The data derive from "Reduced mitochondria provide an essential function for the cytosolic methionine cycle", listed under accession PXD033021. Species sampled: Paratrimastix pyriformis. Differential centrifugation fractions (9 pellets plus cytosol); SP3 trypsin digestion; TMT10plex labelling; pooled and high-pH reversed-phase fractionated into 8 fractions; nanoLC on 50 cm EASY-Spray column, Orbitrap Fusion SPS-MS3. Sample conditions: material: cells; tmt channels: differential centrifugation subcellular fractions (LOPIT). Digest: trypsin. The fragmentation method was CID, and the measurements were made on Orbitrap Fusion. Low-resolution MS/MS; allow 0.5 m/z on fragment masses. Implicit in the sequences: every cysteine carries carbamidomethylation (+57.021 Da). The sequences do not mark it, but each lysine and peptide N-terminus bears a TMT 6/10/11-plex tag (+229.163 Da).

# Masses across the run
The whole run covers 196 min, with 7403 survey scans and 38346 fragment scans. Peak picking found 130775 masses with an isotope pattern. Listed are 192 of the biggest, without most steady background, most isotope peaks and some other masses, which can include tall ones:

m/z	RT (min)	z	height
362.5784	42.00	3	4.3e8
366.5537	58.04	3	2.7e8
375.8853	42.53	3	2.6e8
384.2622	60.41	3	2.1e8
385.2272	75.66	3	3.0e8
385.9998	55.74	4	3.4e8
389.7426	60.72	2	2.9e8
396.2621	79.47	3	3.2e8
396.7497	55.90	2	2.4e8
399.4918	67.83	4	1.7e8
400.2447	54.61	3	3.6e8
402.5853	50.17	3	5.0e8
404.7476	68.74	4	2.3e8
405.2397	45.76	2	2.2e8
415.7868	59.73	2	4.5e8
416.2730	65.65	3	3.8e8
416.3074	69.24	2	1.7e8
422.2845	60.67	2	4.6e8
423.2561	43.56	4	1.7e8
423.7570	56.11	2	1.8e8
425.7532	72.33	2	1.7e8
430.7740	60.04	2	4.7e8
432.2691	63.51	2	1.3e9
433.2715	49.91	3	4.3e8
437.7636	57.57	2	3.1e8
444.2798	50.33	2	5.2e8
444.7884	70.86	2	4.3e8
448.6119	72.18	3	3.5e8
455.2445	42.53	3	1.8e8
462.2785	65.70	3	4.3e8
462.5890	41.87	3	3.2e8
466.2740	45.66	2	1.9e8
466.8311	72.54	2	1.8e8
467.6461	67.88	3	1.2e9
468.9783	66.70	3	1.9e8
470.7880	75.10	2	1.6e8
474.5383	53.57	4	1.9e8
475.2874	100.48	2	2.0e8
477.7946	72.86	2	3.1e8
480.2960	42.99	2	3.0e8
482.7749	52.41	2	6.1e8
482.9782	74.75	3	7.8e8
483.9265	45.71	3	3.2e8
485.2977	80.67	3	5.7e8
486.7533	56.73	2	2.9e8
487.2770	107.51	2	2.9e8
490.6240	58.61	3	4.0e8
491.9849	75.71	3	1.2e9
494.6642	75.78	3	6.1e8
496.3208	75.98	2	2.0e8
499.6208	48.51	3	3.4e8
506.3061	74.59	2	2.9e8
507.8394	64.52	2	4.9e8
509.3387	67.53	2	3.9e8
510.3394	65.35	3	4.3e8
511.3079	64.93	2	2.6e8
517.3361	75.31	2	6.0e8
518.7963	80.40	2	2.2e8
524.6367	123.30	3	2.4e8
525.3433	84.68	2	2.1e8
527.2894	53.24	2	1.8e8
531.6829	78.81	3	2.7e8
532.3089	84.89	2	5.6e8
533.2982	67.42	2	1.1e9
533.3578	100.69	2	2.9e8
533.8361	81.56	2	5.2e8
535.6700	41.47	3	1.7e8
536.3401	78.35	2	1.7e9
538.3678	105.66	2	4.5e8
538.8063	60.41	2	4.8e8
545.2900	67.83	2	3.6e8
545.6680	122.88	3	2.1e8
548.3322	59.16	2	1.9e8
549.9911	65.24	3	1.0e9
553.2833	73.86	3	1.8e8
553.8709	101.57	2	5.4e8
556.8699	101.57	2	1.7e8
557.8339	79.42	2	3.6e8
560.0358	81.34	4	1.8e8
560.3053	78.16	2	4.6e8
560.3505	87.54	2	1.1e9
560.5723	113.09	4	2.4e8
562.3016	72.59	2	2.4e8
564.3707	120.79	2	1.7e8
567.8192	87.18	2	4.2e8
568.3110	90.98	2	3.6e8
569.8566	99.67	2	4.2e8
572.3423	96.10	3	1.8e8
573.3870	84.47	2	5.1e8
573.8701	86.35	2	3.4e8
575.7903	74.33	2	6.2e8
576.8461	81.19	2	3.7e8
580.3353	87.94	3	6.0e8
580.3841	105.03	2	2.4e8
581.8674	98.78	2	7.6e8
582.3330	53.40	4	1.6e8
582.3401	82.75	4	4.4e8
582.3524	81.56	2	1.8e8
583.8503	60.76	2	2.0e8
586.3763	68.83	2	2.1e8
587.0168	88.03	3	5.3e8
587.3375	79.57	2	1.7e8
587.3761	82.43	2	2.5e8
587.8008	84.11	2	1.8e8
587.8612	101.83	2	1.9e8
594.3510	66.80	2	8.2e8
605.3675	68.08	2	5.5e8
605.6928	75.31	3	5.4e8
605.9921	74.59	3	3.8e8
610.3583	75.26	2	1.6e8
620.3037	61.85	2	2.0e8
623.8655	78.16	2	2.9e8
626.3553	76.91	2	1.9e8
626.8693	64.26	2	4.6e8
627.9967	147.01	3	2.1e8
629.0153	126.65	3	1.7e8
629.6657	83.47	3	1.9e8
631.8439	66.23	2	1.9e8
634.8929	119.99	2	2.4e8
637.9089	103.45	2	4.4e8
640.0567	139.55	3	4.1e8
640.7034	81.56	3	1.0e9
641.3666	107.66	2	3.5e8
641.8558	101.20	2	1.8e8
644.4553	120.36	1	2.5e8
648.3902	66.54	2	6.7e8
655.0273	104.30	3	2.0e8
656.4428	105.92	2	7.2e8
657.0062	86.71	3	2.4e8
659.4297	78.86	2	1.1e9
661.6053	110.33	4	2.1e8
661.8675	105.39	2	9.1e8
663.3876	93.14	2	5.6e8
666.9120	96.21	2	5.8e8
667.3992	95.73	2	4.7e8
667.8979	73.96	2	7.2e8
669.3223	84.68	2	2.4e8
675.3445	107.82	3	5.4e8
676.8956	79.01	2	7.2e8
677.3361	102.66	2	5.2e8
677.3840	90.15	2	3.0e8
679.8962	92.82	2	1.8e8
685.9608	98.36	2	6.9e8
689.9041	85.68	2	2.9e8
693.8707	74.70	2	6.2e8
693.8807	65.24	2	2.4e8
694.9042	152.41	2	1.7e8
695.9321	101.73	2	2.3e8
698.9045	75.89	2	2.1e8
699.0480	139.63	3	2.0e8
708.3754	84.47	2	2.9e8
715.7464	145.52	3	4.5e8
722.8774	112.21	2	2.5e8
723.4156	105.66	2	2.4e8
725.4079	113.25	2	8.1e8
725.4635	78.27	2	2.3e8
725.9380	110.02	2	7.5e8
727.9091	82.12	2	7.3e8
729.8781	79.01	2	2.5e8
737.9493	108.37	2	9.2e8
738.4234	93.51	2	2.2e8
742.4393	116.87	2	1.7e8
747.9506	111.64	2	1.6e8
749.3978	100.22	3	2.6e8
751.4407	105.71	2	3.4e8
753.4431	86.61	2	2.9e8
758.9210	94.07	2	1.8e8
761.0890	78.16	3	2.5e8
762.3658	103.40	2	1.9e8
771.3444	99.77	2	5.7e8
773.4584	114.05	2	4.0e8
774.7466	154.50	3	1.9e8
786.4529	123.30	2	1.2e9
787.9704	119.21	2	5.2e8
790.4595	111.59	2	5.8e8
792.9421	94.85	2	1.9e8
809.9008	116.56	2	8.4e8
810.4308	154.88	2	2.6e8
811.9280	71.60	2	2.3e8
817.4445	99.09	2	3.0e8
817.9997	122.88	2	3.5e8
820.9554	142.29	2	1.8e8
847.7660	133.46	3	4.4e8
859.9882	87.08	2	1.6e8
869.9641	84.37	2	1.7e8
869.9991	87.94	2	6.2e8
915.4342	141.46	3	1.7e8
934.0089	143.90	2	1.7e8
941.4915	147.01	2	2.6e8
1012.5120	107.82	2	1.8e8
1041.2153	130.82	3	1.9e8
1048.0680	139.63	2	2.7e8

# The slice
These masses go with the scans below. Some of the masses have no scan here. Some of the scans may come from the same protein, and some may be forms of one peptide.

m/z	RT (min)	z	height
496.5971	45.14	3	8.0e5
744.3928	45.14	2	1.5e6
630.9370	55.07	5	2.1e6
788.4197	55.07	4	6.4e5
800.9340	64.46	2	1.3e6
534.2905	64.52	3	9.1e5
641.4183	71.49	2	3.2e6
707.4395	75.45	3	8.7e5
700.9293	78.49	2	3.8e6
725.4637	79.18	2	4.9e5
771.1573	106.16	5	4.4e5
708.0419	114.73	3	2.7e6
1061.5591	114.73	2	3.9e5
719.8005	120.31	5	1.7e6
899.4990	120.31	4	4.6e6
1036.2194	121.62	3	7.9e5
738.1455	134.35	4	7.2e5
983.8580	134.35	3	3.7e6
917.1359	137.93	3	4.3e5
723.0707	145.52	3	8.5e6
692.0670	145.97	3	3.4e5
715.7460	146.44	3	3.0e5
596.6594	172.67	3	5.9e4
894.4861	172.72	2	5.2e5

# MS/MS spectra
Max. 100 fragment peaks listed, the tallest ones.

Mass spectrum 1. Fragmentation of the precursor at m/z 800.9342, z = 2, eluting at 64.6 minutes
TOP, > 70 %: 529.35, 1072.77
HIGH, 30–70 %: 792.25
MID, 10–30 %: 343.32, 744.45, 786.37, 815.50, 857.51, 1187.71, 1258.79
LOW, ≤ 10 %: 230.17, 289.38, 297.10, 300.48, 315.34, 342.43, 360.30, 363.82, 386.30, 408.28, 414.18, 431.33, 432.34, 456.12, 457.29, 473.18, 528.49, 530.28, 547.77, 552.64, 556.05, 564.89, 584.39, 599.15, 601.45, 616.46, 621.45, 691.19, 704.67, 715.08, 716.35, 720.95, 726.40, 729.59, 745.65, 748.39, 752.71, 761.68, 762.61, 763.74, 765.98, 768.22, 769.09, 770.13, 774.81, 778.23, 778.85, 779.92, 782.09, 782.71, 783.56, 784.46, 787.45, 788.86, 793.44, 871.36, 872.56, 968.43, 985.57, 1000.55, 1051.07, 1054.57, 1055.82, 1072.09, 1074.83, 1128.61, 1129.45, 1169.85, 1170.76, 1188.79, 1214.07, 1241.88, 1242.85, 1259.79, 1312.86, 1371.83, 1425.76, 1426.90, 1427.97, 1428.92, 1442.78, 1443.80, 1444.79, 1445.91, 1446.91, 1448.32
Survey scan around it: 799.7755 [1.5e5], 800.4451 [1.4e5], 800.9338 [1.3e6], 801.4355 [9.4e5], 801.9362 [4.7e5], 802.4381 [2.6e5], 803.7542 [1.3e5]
Sequence: LADSQAGQQLANR (prob. 99%)
Protein: Hyaluronan/mRNA-binding protein domain-containing protein (PAPYR_10430, A0ABQ8U5Z8)
Matched peaks:
* 315.34 = a1+
* 343.32 = b1+
* 360.30 = y3+
* 386.30 = a2+
* 414.18 = b2+
* 473.18 = y4+
* 529.35 = b3+
* 530.28 = b3+ isotope
* 584.39 = y5-NH3+
* 601.45 = y5+
* 616.46 = b4+
* 716.35 = a5+
* 726.40 = b5-H2O+
* 744.45 = b5+
* 745.65 = b5+ isotope
* 786.37 = y7+
* 787.45 = y7+ isotope
* 792.25 = prec-H2O++
* 815.50 = b6+
* 857.51 = y8+
* 872.56 = b7+
* 985.57 = y9+
* 1000.55 = b8+
* 1072.77 = y10+
* 1128.61 = b9+
* 1129.45 = b9+ isotope
* 1187.71 = y11+
* 1188.79 = y11+ isotope
* 1241.88 = b10+
* 1242.85 = b10+ isotope
* 1258.79 = y12+
* 1259.79 = y12+ isotope
* 1312.86 = b11+
* 1426.90 = b12+
* 1427.97 = b12+ isotope

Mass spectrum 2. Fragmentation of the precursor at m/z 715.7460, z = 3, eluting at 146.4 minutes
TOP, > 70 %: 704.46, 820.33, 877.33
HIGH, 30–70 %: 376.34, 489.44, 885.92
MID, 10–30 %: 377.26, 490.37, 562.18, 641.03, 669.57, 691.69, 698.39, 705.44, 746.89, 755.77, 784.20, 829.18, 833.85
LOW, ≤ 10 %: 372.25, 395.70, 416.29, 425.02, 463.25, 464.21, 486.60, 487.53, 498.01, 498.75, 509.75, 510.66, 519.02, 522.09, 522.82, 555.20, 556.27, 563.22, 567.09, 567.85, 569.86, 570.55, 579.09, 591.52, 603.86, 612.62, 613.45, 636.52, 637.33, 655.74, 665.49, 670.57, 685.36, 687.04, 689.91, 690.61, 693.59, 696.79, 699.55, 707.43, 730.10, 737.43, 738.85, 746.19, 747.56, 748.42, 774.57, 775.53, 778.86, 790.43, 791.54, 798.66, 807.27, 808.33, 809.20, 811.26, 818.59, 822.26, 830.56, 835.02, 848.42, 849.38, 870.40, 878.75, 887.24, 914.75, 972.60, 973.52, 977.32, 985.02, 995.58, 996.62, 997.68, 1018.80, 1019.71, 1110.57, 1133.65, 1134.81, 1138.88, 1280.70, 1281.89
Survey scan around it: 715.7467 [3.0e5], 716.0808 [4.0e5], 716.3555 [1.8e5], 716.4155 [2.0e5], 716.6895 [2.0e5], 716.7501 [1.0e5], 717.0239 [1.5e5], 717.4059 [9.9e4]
Sequence: AAPAEPTELDLATFLK (prob. 99%)
Protein: Hyaluronan/mRNA-binding protein domain-containing protein (PAPYR_10430, A0ABQ8U5Z8)
Matched peaks:
* 376.34 = y1+
* 377.26 = y1+ isotope
* 489.44 = y2+
* 490.37 = y2+ isotope
* 636.52 = y3+
* 637.33 = y3+ isotope
* 669.57 = b11++ or b5+
* 690.61 = y10++
* 704.46 = b12++
* 737.43 = y4+
* 746.89 = b13-H2O++ or b13-NH3++
* 755.77 = b13++
* 820.33 = b14-H2O++
* 829.18 = b14++
* 885.92 = b15++
* 996.62 = b8+
* 997.68 = b8+ isotope

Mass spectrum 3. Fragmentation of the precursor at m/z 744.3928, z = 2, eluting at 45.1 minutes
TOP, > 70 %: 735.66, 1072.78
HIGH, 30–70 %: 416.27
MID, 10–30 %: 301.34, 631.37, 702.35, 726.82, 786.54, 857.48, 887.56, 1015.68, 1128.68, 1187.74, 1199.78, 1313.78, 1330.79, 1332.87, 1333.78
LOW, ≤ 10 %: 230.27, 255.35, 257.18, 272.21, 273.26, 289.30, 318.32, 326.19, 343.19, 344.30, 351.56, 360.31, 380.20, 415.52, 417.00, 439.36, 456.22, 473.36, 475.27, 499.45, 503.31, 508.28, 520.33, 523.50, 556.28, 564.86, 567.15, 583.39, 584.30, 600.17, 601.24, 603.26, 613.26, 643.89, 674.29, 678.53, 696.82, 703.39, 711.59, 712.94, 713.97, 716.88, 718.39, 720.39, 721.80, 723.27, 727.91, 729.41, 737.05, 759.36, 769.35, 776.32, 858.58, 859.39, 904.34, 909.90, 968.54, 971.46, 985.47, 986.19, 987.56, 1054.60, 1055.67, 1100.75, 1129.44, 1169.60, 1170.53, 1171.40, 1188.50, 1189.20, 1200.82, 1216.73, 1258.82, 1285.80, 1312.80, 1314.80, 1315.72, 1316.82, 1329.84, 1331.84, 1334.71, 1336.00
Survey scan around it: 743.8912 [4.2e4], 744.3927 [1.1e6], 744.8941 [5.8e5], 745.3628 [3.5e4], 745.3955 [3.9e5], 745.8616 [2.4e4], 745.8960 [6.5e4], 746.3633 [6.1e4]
Against scan 1, the neutral mass is about 113.08 Da lighter. Shared peaks include scan 1's y3+, y4+, y7+, y8+, y9+, y10+ and y11+. Moved by the same mass: that scan's b2+ to 301.34 (b1+ here), b3+ to 416.27 (b2+ here), b4+ to 503.31 (b3+ here), b5+ to 631.37 (b4+ here), b6+ to 702.35 (b5+ here).
Sequence: ADSQAGQQLANR (prob. 99%)
Protein: Hyaluronan/mRNA-binding protein domain-containing protein (PAPYR_10430, A0ABQ8U5Z8)
Matched peaks:
* 272.21 = y2-NH3+
* 273.26 = a1+
* 301.34 = b1+
* 360.31 = y3+
* 416.27 = b2+
* 473.36 = y4+
* 503.31 = b3+
* 631.37 = b4+
* 702.35 = b5+
* 703.39 = b5+ isotope
* 729.41 = y6+
* 735.66 = prec-H2O++
* 759.36 = b6+
* 786.54 = y7+
* 857.48 = y8+
* 858.58 = y8+ isotope
* 887.56 = b7+
* 968.54 = y9-NH3+
* 985.47 = y9+
* 1015.68 = b8+
* 1054.60 = y10-H2O+
* 1055.67 = y10-NH3+
* 1072.78 = y10+
* 1128.68 = b9+
* 1169.60 = y11-H2O+
* 1170.53 = y11-H2O+ isotope
* 1187.74 = y11+
* 1199.78 = b10+
* 1200.82 = b10+ isotope
* 1313.78 = b11+
* 1314.80 = b11+ isotope

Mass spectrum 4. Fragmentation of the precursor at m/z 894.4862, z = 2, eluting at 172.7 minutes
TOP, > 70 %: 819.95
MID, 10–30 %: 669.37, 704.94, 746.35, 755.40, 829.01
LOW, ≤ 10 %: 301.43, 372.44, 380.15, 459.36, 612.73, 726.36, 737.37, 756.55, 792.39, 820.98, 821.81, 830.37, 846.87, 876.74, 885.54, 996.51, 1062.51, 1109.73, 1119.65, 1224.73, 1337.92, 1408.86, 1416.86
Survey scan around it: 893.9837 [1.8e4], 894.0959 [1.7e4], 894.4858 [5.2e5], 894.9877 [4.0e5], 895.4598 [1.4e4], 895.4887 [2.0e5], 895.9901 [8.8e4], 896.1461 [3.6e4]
Sequence: AAPAEPTELDLATFL (prob. 90%)
Protein: Hyaluronan/mRNA-binding protein domain-containing protein (PAPYR_10430, A0ABQ8U5Z8)
Matched peaks:
* 372.44 = b2+
* 669.37 = b5+
* 885.54 = prec-H2O++
* 1109.73 = b9+
* 1119.65 = y10+
* 1224.73 = b10+
* 1408.86 = b12+
* 1416.86 = y13+

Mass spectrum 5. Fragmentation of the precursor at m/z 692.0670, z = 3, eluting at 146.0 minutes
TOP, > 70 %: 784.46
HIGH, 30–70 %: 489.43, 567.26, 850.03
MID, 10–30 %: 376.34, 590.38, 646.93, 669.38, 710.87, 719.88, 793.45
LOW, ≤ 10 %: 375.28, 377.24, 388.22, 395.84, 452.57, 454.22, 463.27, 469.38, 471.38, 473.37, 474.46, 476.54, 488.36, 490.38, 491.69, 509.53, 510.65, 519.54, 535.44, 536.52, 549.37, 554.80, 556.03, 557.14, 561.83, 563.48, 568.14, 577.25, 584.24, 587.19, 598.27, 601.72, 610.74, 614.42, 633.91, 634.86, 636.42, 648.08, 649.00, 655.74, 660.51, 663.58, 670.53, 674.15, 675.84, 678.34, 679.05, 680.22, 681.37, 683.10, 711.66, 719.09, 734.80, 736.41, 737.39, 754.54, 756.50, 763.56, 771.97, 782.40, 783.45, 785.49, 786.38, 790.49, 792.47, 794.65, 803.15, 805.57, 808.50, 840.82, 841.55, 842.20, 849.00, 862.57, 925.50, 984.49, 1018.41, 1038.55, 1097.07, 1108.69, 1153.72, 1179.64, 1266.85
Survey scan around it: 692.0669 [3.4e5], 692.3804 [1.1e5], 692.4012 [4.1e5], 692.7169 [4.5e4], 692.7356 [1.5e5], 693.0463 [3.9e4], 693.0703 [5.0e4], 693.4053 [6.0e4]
Relative to scan 2, the neutral mass is about 71.04 Da lighter. Shared peaks include that scan's y1+, y2+, y3+ and y4+. Moved by the same mass, divided by the ion's charge: that scan's b12++ to 669.38 (b11++ here), b13++ to 719.88 (b12++ here), b14++ to 793.45 (b13++ here), b15++ to 850.03 (b14++ here).
Sequence: APAEPTELDLATFLK (prob. 99%)
Protein: Hyaluronan/mRNA-binding protein domain-containing protein (PAPYR_10430, A0ABQ8U5Z8)
Matched peaks:
* 376.34 = y1+
* 377.24 = y1+ isotope
* 454.22 = b7-H2O++
* 463.27 = b7++
* 489.43 = y2+
* 490.38 = y2+ isotope
* 577.25 = b9++
* 598.27 = b4+
* 633.91 = b10++
* 636.42 = y3+
* 669.38 = b11++
* 710.87 = b12-H2O++
* 719.88 = b12++
* 737.39 = y4+
* 784.46 = b13-H2O++
* 790.49 = y5-H2O+
* 793.45 = b13++
* 850.03 = b14++
* 1153.72 = b9+

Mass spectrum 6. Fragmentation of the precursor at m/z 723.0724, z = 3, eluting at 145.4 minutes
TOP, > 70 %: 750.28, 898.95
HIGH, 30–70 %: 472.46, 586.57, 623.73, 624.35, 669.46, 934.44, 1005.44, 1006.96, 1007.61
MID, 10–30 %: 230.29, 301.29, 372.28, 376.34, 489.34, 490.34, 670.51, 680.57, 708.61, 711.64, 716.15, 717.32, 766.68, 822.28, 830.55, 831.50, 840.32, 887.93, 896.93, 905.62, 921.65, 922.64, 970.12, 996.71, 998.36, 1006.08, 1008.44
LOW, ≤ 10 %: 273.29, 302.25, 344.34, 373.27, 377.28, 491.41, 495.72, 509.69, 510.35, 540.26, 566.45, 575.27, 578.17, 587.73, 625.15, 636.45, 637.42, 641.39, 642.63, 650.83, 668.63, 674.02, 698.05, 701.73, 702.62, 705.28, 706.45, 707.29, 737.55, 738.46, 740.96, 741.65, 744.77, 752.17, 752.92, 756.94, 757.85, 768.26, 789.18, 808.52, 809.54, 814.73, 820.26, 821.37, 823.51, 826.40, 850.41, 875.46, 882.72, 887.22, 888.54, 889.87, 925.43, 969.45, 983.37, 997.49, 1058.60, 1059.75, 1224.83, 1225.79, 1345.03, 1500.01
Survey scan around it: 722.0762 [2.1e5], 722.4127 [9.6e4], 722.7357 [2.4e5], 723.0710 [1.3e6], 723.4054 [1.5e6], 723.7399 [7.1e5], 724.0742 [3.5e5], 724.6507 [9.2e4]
Relative to scan 2, the neutral mass is about 21.98 Da heavier. The peaks in common include that scan's b8+, y1+, y2+, y3+ and y4+. Shifted by that mass, divided by the ion's charge: scan 2's b13++ to 766.68, b14++ to 840.32, b15++ to 896.93.
Sequence: AAPAEPTELDLATFLK and a sodium ion in place of a proton (+21.982 Da), position not fixed by the fragments (prob. 90%)
Protein: Hyaluronan/mRNA-binding protein domain-containing protein (PAPYR_10430, A0ABQ8U5Z8)
Matched peaks:
* 273.29 = a1+
* 301.29 = b1+
* 344.34 = a2+
* 372.28 = b2+
* 373.27 = b2+ isotope
* 376.34 = y1+
* 377.28 = y1+ isotope
* 489.34 = y2+
* 586.57 = y8++
* 623.73 = b10++
* 636.45 = y3+
* 637.42 = y3+ isotope
* 650.83 = y9++
* 669.46 = b5+
* 670.51 = b5+ isotope
* 680.57 = b11++
* 716.15 = b12++
* 717.32 = prec-H2O+++
* 737.55 = y4+
* 750.28 = y11++
* 766.68 = b13++
* 808.52 = y5+
* 814.73 = y12++
* 840.32 = b14++
* 896.93 = b15++
* 898.95 = y14++
* 921.65 = y6+
* 922.64 = y6+ isotope
* 934.44 = y15++
* 996.71 = b8+
* 1058.60 = y7+

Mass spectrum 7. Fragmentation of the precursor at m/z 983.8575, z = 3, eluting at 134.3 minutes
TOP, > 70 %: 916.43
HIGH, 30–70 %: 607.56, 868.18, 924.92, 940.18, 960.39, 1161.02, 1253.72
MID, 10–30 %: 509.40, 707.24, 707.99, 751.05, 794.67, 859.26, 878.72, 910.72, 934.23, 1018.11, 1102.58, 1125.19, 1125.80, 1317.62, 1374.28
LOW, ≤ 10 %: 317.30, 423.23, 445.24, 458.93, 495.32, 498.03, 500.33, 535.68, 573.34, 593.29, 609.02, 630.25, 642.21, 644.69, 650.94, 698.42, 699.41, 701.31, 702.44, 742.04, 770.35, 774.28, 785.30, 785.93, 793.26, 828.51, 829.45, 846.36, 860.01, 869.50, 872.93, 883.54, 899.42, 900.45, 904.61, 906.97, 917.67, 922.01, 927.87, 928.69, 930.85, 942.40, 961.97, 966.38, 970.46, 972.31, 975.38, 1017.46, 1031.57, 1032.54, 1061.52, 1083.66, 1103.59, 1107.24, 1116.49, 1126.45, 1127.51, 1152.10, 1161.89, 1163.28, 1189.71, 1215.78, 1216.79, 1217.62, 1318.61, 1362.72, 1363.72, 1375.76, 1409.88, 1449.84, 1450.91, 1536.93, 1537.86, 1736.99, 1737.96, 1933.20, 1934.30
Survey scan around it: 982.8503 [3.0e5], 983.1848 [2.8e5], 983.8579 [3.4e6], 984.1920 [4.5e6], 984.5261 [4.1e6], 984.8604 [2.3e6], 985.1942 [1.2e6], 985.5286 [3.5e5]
Sequence: KEEATPVSLSSFLADSQAGQQLAN (prob. 99%)
Protein: Hyaluronan/mRNA-binding protein domain-containing protein (PAPYR_10430, A0ABQ8U5Z8)
Matched peaks:
* 317.30 = y3+
* 423.23 = b3++
* 445.24 = y4+
* 458.93 = b4++
* 509.40 = b5++
* 573.34 = y5+
* 607.56 = b7++
* 630.25 = y6+
* 650.94 = b8++
* 698.42 = b2-H2O+
* 699.41 = b2-H2O+ isotope
* 701.31 = y7+
* 702.44 = y7+ isotope
* 707.24 = b9++
* 751.05 = b10++
* 794.67 = b11++
* 829.45 = y8+
* 859.26 = b12-H2O++
* 868.18 = b12++
* 916.43 = y9+
* 924.92 = b13++
* 960.39 = b14++
* 1031.57 = y10+
* 1032.54 = y10+ isotope
* 1061.52 = b16++
* 1102.58 = y11+
* 1103.59 = y11+ isotope
* 1125.19 = b17++
* 1161.02 = b18++
* 1215.78 = y12+
* 1216.79 = y12+ isotope
* 1317.62 = b21++
* 1362.72 = y13+
* 1363.72 = y13+ isotope
* 1449.84 = y14+
* 1450.91 = y14+ isotope
* 1736.99 = y17+
* 1737.96 = y17+ isotope

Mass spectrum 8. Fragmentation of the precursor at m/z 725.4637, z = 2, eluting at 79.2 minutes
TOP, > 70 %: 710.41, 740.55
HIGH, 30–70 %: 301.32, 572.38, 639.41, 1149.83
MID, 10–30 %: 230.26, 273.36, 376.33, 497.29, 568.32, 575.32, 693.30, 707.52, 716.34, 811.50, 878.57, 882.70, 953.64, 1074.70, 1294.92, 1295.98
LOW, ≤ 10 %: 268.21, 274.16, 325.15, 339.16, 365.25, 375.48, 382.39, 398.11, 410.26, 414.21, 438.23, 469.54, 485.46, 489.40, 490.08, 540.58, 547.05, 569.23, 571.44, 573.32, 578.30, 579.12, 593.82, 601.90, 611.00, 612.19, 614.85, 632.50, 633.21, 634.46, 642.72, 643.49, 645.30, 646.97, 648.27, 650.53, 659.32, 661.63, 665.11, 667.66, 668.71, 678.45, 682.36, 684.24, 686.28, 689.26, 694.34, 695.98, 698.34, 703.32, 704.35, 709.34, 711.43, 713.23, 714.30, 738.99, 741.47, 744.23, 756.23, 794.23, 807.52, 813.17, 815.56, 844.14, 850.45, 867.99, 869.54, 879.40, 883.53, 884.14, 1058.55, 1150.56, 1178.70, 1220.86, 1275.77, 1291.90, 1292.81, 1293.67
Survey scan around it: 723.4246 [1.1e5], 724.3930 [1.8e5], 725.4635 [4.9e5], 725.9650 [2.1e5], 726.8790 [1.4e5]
Sequence: APVAAAPAPVK (prob. 99%)
Protein: Hyaluronan/mRNA-binding protein domain-containing protein (PAPYR_10430, A0ABQ8U5Z8)
Matched peaks:
* 273.36 = a1+
* 301.32 = b1+
* 376.33 = y1+
* 497.29 = b3+
* 568.32 = b4+
* 569.23 = b4+ isotope
* 572.38 = y3+
* 573.32 = y3+ isotope
* 575.32 = y10++
* 639.41 = b5+
* 643.49 = y4+
* 710.41 = b6+
* 711.43 = b6+ isotope
* 716.34 = prec-H2O++
* 740.55 = y5+
* 741.47 = y5+ isotope
* 807.52 = b7+
* 811.50 = y6+
* 878.57 = b8+
* 879.40 = b8+ isotope
* 882.70 = y7+
* 883.53 = y7+ isotope
* 953.64 = y8+
* 1074.70 = b10+
* 1149.83 = y10+

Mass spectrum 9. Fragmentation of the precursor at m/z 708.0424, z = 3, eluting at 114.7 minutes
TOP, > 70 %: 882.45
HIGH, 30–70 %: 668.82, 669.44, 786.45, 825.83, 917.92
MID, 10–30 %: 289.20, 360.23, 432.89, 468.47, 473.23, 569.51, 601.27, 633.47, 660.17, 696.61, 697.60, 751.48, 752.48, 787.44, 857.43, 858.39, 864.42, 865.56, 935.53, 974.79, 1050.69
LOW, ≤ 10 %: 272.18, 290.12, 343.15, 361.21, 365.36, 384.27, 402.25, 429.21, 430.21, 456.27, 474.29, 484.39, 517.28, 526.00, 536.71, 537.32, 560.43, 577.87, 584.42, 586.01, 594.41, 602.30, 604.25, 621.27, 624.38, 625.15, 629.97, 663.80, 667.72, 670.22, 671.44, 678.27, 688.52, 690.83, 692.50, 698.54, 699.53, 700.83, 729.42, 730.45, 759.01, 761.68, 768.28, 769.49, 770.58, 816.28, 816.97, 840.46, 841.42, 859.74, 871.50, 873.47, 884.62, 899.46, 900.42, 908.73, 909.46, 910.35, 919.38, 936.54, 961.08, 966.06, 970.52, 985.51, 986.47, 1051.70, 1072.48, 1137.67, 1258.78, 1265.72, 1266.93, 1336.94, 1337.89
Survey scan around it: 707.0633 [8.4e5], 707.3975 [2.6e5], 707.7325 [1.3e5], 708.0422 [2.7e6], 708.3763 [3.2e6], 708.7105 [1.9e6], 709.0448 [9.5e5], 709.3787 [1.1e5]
Compared with scan 1, this peptide measures about 521.25 Da heavier. Recurring here: that scan's y3+, y4+, y5+, y7+, y8+, y9+ and y10+. Shifted by that mass: that scan's b1+ to 864.42 (b6+ here), b2+ to 935.53 (b7+ here), b3+ to 1050.69 (b8+ here), b4+ to 1137.67 (b9+ here), b5+ to 1265.72 (b10+ here).
Sequence: SLSSFLADSQAGQQLANR (prob. 99%)
Protein: Hyaluronan/mRNA-binding protein domain-containing protein (PAPYR_10430, A0ABQ8U5Z8)
Matched peaks:
* 272.18 = y2-NH3+
* 289.20 = y2+
* 343.15 = y3-NH3+
* 360.23 = y3+
* 361.21 = y3+ isotope
* 402.25 = a2+
* 430.21 = b2+
* 432.89 = b6++
* 468.47 = b7++
* 473.23 = y4+
* 474.29 = y4+ isotope
* 517.28 = b3+
* 569.51 = b9++
* 601.27 = y5+
* 602.30 = y5+ isotope
* 604.25 = b4+
* 629.97 = y12++
* 633.47 = b10++
* 668.82 = b11++
* 729.42 = y6+
* 730.45 = y6+ isotope
* 751.48 = b5+
* 786.45 = y7+
* 787.44 = y7+ isotope
* 825.83 = b14++
* 840.46 = y8-NH3+
* 841.42 = y8-NH3+ isotope
* 857.43 = y8+
* 864.42 = b6+
* 865.56 = b6+ isotope
* 882.45 = b15++
* 917.92 = b16++
* 935.53 = b7+
* 936.54 = b7+ isotope
* 974.79 = b17++
* 985.51 = y9+
* 1050.69 = b8+
* 1051.70 = b8+ isotope
* 1072.48 = y10+
* 1137.67 = b9+
* 1265.72 = b10+

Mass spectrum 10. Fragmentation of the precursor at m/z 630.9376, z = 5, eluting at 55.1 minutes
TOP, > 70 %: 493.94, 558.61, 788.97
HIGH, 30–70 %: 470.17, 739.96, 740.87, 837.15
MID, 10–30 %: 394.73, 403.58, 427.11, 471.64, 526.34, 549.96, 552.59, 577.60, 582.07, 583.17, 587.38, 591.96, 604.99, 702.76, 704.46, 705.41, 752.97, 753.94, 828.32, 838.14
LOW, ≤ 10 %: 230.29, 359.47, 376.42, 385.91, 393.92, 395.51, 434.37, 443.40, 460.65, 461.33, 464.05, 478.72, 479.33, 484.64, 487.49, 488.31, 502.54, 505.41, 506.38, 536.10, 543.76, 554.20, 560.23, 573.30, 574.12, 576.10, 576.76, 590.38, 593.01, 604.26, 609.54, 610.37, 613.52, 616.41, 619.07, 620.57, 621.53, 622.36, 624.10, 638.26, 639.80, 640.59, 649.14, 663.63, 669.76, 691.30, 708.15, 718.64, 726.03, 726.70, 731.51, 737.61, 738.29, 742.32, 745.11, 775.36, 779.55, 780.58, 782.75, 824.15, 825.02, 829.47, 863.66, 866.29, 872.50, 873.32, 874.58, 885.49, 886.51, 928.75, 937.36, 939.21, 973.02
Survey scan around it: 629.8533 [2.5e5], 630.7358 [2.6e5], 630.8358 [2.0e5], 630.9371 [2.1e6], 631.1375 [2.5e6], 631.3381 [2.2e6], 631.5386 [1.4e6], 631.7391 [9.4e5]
Sequence: RETPVEEHAEAPATEEKPGEEK (prob. 99%)
Protein: Hyaluronan/mRNA-binding protein domain-containing protein (PAPYR_10430, A0ABQ8U5Z8)
Matched peaks:
* 376.42 = y1+
* 394.73 = y5++
* 471.64 = b6++
* 493.94 = b11+++
* 505.41 = y2+
* 506.38 = y2+ isotope
* 536.10 = b7++
* 549.96 = b13+++
* 558.61 = y11+++
* 573.30 = y6++
* 582.07 = y12+++
* 604.26 = b8++
* 691.30 = y4+
* 704.46 = b10++
* 739.96 = b11++
* 752.97 = y9++
* 824.15 = b13++
* 837.15 = y11++
* 872.50 = y12++

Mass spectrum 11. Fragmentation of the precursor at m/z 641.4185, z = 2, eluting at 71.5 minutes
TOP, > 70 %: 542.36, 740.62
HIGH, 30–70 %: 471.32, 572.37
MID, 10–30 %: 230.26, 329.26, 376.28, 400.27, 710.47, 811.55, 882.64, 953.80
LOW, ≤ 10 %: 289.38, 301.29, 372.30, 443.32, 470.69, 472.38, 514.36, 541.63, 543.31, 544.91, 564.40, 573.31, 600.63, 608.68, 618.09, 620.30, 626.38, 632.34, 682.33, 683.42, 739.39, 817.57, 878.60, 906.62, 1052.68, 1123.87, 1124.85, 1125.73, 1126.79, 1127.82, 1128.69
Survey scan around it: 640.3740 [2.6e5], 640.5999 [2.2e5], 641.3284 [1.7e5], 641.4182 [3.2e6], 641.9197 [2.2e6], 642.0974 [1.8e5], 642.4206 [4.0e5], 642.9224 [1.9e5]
Against scan 8, this peptide measures about 168.09 Da lighter. Shared peaks include scan 8's y1+, y3+, y5+, y6+, y7+ and y8+. Moved by the same mass: that scan's b3+ to 329.26 (b1+ here), b4+ to 400.27 (b2+ here), b5+ to 471.32 (b3+ here), b6+ to 542.36 (b4+ here), b8+ to 710.47 (b6+ here).
Sequence: VAAAPAPVK (prob. 99%)
Protein: Hyaluronan/mRNA-binding protein domain-containing protein (PAPYR_10430, A0ABQ8U5Z8)
Matched peaks:
* 301.29 = a1+
* 329.26 = b1+
* 372.30 = a2+
* 376.28 = y1+
* 400.27 = b2+
* 443.32 = a3+
* 471.32 = b3+
* 472.38 = b3+ isotope
* 514.36 = a4+
* 542.36 = b4+
* 543.31 = b4+ isotope
* 572.37 = y3+
* 573.31 = y3+ isotope
* 632.34 = prec-H2O++
* 710.47 = b6+
* 740.62 = y5+
* 811.55 = y6+
* 882.64 = y7+
* 906.62 = b8+
* 953.80 = y8+

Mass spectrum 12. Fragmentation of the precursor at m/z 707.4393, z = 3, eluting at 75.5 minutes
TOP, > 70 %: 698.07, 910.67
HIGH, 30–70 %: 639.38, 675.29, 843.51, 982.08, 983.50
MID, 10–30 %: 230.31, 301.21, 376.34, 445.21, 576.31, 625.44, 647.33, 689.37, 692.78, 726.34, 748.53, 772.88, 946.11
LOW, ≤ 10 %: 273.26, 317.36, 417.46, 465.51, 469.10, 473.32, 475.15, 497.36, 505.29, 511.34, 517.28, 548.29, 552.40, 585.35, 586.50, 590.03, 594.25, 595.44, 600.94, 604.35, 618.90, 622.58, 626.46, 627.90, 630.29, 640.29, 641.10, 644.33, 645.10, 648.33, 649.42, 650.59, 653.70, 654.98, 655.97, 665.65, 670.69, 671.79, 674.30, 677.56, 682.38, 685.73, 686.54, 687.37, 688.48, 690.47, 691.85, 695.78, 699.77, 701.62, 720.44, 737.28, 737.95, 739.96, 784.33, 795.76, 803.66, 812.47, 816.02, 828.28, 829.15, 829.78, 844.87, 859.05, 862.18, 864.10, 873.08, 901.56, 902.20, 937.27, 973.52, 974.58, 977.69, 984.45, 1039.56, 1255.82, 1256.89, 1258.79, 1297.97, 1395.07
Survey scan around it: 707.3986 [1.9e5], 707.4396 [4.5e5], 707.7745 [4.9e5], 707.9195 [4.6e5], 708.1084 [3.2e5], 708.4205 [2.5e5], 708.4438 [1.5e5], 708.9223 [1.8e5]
Sequence: APVQTPPKPVAAEK (prob. 99%)
Protein: Hyaluronan/mRNA-binding protein domain-containing protein (PAPYR_10430, A0ABQ8U5Z8)
Matched peaks:
* 273.26 = a1+
* 301.21 = b1+
* 376.34 = y1+
* 497.36 = b3+
* 505.29 = y2+
* 576.31 = y3+
* 600.94 = y7++
* 625.44 = b4+
* 626.46 = b4+ isotope
* 639.38 = b8++
* 647.33 = y4+
* 648.33 = y4+ isotope
* 649.42 = y8++
* 689.37 = y9-H2O++ or y9-NH3++
* 698.07 = y9++
* 701.62 = prec-H2O+++
* 726.34 = b5+
* 737.28 = b10++
* 748.53 = y10++
* 772.88 = b11++
* 812.47 = y11++
* 843.51 = y6+
* 862.18 = y12++
* 873.08 = b13++
* 910.67 = y13++

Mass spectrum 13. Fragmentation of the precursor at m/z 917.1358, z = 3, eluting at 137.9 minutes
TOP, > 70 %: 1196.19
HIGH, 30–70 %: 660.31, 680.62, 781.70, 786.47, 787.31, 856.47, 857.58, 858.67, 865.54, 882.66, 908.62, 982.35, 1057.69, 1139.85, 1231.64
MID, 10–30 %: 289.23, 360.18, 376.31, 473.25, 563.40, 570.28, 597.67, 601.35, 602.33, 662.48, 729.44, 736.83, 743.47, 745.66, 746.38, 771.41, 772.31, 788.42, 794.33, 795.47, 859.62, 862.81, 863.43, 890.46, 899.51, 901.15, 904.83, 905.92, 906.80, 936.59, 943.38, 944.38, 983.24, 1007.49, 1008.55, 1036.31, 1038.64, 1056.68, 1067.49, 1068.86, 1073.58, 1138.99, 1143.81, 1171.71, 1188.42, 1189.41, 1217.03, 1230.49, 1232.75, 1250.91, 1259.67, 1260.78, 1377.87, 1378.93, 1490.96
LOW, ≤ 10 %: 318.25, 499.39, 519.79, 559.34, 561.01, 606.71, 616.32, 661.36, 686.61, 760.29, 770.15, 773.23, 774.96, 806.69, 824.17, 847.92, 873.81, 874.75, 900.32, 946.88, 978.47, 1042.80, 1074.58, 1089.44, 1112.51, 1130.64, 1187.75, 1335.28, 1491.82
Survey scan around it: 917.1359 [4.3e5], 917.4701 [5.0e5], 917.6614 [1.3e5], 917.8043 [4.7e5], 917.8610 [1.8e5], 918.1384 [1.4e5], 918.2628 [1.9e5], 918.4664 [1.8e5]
Compared with scan 9, this peptide measures about 627.28 Da heavier. Shared peaks include scan 9's y2+, y3+, y4+, y5+, y6+ and y7+. Moved by the same mass, divided by the ion's charge: scan 9's b7++ to 781.70 (b13++ here), b9++ to 882.66 (b15++ here), b11++ to 982.35 (b17++ here), b14++ to 1138.99 (b20++ here).
Sequence: EEATPVSLSSFLADSQ[+0.9840]AGQQLANR (prob. 75%) or EEATPVSLSSFLADSQAGQQ[+0.9840]LANR (prob. 15%)
The fragments leave the site open.
Protein: Hyaluronan/mRNA-binding protein domain-containing protein (PAPYR_10430, A0ABQ8U5Z8)
Matched peaks for the first candidate:
* 289.23 = y2+
* 360.18 = y3+
* 473.25 = y4+
* 559.34 = b3+
* 601.35 = y5+
* 660.31 = b4+
* 661.36 = b4+ isotope
* 729.44 = y6+
* 781.70 = b13++
* 786.47 = y7+
* 856.47 = b6+
* 882.66 = b15++
* 982.35 = b17++
* 1038.64 = b8-H2O+
* 1056.68 = b8+
* 1073.58 = y10+
* 1074.58 = y10+ isotope
* 1138.99 = b20++
* 1196.19 = y23++
* 1259.67 = y12+
* 1260.78 = y12+ isotope

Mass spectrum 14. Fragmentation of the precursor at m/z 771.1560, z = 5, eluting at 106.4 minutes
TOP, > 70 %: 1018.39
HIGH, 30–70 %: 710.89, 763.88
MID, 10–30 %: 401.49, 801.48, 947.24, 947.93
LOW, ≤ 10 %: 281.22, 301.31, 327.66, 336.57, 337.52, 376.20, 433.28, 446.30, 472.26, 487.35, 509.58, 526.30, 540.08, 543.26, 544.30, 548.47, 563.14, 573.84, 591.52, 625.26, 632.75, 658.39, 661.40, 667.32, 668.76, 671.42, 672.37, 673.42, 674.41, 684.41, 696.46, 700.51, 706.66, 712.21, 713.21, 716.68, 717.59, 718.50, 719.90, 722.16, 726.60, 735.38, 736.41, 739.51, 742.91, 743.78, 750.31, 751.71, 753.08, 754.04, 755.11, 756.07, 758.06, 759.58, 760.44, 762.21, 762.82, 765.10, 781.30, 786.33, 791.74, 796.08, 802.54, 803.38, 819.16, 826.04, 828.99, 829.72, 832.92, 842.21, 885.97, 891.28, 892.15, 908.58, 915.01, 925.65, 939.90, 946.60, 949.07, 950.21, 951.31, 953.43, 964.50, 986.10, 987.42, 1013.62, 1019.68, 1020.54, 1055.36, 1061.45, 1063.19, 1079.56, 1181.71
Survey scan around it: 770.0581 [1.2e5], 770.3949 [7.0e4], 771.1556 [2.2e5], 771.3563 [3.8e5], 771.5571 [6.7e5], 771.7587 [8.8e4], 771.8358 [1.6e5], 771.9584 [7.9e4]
Sequence: AGEGQEPDPAWEQAEELEHEEDEFYHGHK (prob. 99%)
Protein: Hyaluronan/mRNA-binding protein domain-containing protein (PAPYR_10430, A0ABQ8U5Z8)
Matched peaks:
* 376.20 = y1+
* 401.49 = b6++
* 487.35 = b3+
* 672.37 = b5+
* 673.42 = b5+ isotope
* 760.44 = y10++
* 801.48 = b6+
* 802.54 = b6+ isotope
* 947.24 = y21+++
* 1013.62 = b8+

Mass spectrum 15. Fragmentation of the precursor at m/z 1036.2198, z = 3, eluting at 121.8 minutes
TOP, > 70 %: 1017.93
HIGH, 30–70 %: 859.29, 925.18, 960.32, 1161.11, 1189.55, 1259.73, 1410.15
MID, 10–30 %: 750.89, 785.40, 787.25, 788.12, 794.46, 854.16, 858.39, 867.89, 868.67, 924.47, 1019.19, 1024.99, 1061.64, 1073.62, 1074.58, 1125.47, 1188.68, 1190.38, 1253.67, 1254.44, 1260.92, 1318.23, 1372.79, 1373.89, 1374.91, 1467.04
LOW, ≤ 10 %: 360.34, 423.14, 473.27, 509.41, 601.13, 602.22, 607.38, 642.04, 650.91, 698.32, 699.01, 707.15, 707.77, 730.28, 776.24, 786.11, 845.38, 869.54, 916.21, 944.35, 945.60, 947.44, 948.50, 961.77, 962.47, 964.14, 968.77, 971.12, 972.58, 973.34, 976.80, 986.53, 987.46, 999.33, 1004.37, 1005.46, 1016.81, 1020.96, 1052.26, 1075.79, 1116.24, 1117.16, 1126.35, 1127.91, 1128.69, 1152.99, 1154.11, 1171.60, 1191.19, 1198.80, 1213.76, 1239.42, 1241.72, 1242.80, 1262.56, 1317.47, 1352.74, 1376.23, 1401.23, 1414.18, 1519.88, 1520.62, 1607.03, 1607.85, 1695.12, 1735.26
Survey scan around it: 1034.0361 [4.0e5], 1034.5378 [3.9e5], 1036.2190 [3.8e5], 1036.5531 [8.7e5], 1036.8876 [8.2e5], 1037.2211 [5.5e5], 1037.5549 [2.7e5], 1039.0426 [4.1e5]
Compared with scan 7, this peptide measures about 157.09 Da heavier. Recurring here: scan 7's b7++, b8++, b11++, b12++, b13++, b14++, b17++ and b18++. Shifted by that mass: that scan's y7+ to 858.39 (y8+ here), y8+ to 986.53 (y9+ here), y9+ to 1073.62 (y10+ here), y10+ to 1188.68 (y11+ here), y11+ to 1259.73 (y12+ here).
Sequence: KEEATPVSLSSFLADSQAGQ[+0.9840]QLANR (prob. 80%) or KEEATPVSLSSFLADSQAGQQ[+0.9840]LANR (prob. 15%)
The fragments leave the site open.
Protein: Hyaluronan/mRNA-binding protein domain-containing protein (PAPYR_10430, A0ABQ8U5Z8)
Matched peaks for the first candidate:
* 360.34 = y3+
* 509.41 = b5++
* 607.38 = b7++
* 650.91 = b8++
* 707.77 = b9++
* 794.46 = b11++
* 858.39 = y8+
* 859.29 = b12-H2O++
* 867.89 = b12++
* 924.47 = b13++
* 960.32 = b14++
* 986.53 = y9+
* 1017.93 = b15++
* 1052.26 = b16-H2O++
* 1073.62 = y10+
* 1074.58 = y10+ isotope
* 1116.24 = b17-H2O++
* 1125.47 = b17++
* 1161.11 = b18++
* 1171.60 = y11-NH3+
* 1188.68 = y11+
* 1189.55 = b19++
* 1213.76 = b7+
* 1241.72 = y12-H2O+
* 1253.67 = b20++
* 1259.73 = y12+
* 1372.79 = y13+
* 1410.15 = b23++
* 1467.04 = b24++
* 1519.88 = y14+

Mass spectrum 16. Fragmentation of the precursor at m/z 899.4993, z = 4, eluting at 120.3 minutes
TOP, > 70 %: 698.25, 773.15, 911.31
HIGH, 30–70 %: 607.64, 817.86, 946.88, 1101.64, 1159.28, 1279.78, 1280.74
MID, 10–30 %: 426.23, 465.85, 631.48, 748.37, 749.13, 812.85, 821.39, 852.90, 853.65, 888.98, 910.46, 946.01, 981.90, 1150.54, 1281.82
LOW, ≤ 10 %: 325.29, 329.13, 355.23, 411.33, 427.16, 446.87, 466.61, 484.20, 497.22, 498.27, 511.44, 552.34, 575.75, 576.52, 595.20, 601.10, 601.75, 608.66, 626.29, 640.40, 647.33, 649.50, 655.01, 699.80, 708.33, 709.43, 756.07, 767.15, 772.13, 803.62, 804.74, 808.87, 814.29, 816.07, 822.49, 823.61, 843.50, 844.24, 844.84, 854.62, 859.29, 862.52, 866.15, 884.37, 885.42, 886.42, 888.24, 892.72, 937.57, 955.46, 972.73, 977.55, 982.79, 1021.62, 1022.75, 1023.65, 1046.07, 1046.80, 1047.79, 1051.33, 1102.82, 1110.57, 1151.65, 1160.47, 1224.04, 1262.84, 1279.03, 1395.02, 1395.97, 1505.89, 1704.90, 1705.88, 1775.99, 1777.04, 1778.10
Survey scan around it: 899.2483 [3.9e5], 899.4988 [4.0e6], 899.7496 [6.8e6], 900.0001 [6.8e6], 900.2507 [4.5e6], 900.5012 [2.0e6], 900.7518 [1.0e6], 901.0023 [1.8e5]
Relative to scan 12, the neutral mass is about 1474.67 Da heavier. Shared peaks include that scan's y4+, y6+, y8++, y10++, y11++ and y13++. Shifted by that mass: that scan's b1+ to 1775.99 (b14+ here).
Sequence: MYALLAEEEPQEAAPVQTPPKPVAAEK (prob. 99%)
Protein: Hyaluronan/mRNA-binding protein domain-containing protein (PAPYR_10430, A0ABQ8U5Z8)
Matched peaks:
* 595.20 = b3+
* 607.64 = y13+++
* 631.48 = y14+++ or b9-H2O++
* 647.33 = y4+
* 649.50 = y8++
* 708.33 = b4+
* 709.43 = b4+ isotope
* 748.37 = y10++
* 773.15 = y18+++
* 812.85 = y11++
* 821.39 = b5+
* 822.49 = b5+ isotope
* 843.50 = y6+
* 852.90 = b13++
* 888.24 = b14++
* 910.46 = y13++
* 946.01 = y14++
* 981.90 = y15++
* 1021.62 = b7+
* 1046.07 = y16++
* 1150.54 = b8+
* 1151.65 = b8+ isotope
* 1279.78 = b9+ or y8-H2O+
* 1395.02 = y9+
* 1395.97 = y9+ isotope
* 1775.99 = b14+

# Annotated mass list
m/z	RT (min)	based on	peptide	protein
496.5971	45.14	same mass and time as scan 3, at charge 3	ADSQAGQQLANR	Hyaluronan/mRNA-binding protein domain-containing protein (A0ABQ8U5Z8)
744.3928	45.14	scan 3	ADSQAGQQLANR	Hyaluronan/mRNA-binding protein domain-containing protein (A0ABQ8U5Z8)
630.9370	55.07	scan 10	RETPVEEHAEAPATEEKPGEEK	Hyaluronan/mRNA-binding protein domain-containing protein (A0ABQ8U5Z8)
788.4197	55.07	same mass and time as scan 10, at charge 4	RETPVEEHAEAPATEEKPGEEK	Hyaluronan/mRNA-binding protein domain-containing protein (A0ABQ8U5Z8)
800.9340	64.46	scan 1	LADSQAGQQLANR	Hyaluronan/mRNA-binding protein domain-containing protein (A0ABQ8U5Z8)
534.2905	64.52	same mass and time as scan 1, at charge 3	LADSQAGQQLANR	Hyaluronan/mRNA-binding protein domain-containing protein (A0ABQ8U5Z8)
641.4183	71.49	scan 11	VAAAPAPVK	Hyaluronan/mRNA-binding protein domain-containing protein (A0ABQ8U5Z8)
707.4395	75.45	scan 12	APVQTPPKPVAAEK	Hyaluronan/mRNA-binding protein domain-containing protein (A0ABQ8U5Z8)
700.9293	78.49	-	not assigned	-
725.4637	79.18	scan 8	APVAAAPAPVK	Hyaluronan/mRNA-binding protein domain-containing protein (A0ABQ8U5Z8)
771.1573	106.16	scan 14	AGEGQEPDPAWEQAEELEHEEDEFYHGHK	Hyaluronan/mRNA-binding protein domain-containing protein (A0ABQ8U5Z8)
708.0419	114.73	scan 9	SLSSFLADSQAGQQLANR	Hyaluronan/mRNA-binding protein domain-containing protein (A0ABQ8U5Z8)
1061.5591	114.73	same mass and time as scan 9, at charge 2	SLSSFLADSQAGQQLANR	Hyaluronan/mRNA-binding protein domain-containing protein (A0ABQ8U5Z8)
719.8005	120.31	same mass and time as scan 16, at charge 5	MYALLAEEEPQEAAPVQTPPKPVAAEK	Hyaluronan/mRNA-binding protein domain-containing protein (A0ABQ8U5Z8)
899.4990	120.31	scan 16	MYALLAEEEPQEAAPVQTPPKPVAAEK	Hyaluronan/mRNA-binding protein domain-containing protein (A0ABQ8U5Z8)
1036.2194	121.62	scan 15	KEEATPVSLSSFLADSQAGQ[+0.9840]QLANR (site uncertain)	Hyaluronan/mRNA-binding protein domain-containing protein (A0ABQ8U5Z8)
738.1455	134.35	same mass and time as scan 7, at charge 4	KEEATPVSLSSFLADSQAGQQLAN	Hyaluronan/mRNA-binding protein domain-containing protein (A0ABQ8U5Z8)
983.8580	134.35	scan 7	KEEATPVSLSSFLADSQAGQQLAN	Hyaluronan/mRNA-binding protein domain-containing protein (A0ABQ8U5Z8)
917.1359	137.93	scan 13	EEATPVSLSSFLADSQ[+0.9840]AGQQLANR (site uncertain)	Hyaluronan/mRNA-binding protein domain-containing protein (A0ABQ8U5Z8)
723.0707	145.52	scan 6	AAPAEPTELDLATFLK, carrying a sodium ion in place of a proton (+21.982 Da) at an undetermined site	Hyaluronan/mRNA-binding protein domain-containing protein (A0ABQ8U5Z8)
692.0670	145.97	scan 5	APAEPTELDLATFLK	Hyaluronan/mRNA-binding protein domain-containing protein (A0ABQ8U5Z8)
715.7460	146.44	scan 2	AAPAEPTELDLATFLK	Hyaluronan/mRNA-binding protein domain-containing protein (A0ABQ8U5Z8)
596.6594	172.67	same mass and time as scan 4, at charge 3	AAPAEPTELDLATFL	Hyaluronan/mRNA-binding protein domain-containing protein (A0ABQ8U5Z8)
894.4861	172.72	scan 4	AAPAEPTELDLATFL	Hyaluronan/mRNA-binding protein domain-containing protein (A0ABQ8U5Z8)

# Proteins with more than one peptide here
- Scans 1, 2, 3, 4, 5, 6, 7, 8, 9, 10, 11, 12, 13, 14, 15 and 16: 15 peptides of Hyaluronan/mRNA-binding protein domain-containing protein (PAPYR_10430, A0ABQ8U5Z8). These scans cover residues 9-35, 42-52, 110-147, 164-192 and 203-227 of its 308 residues.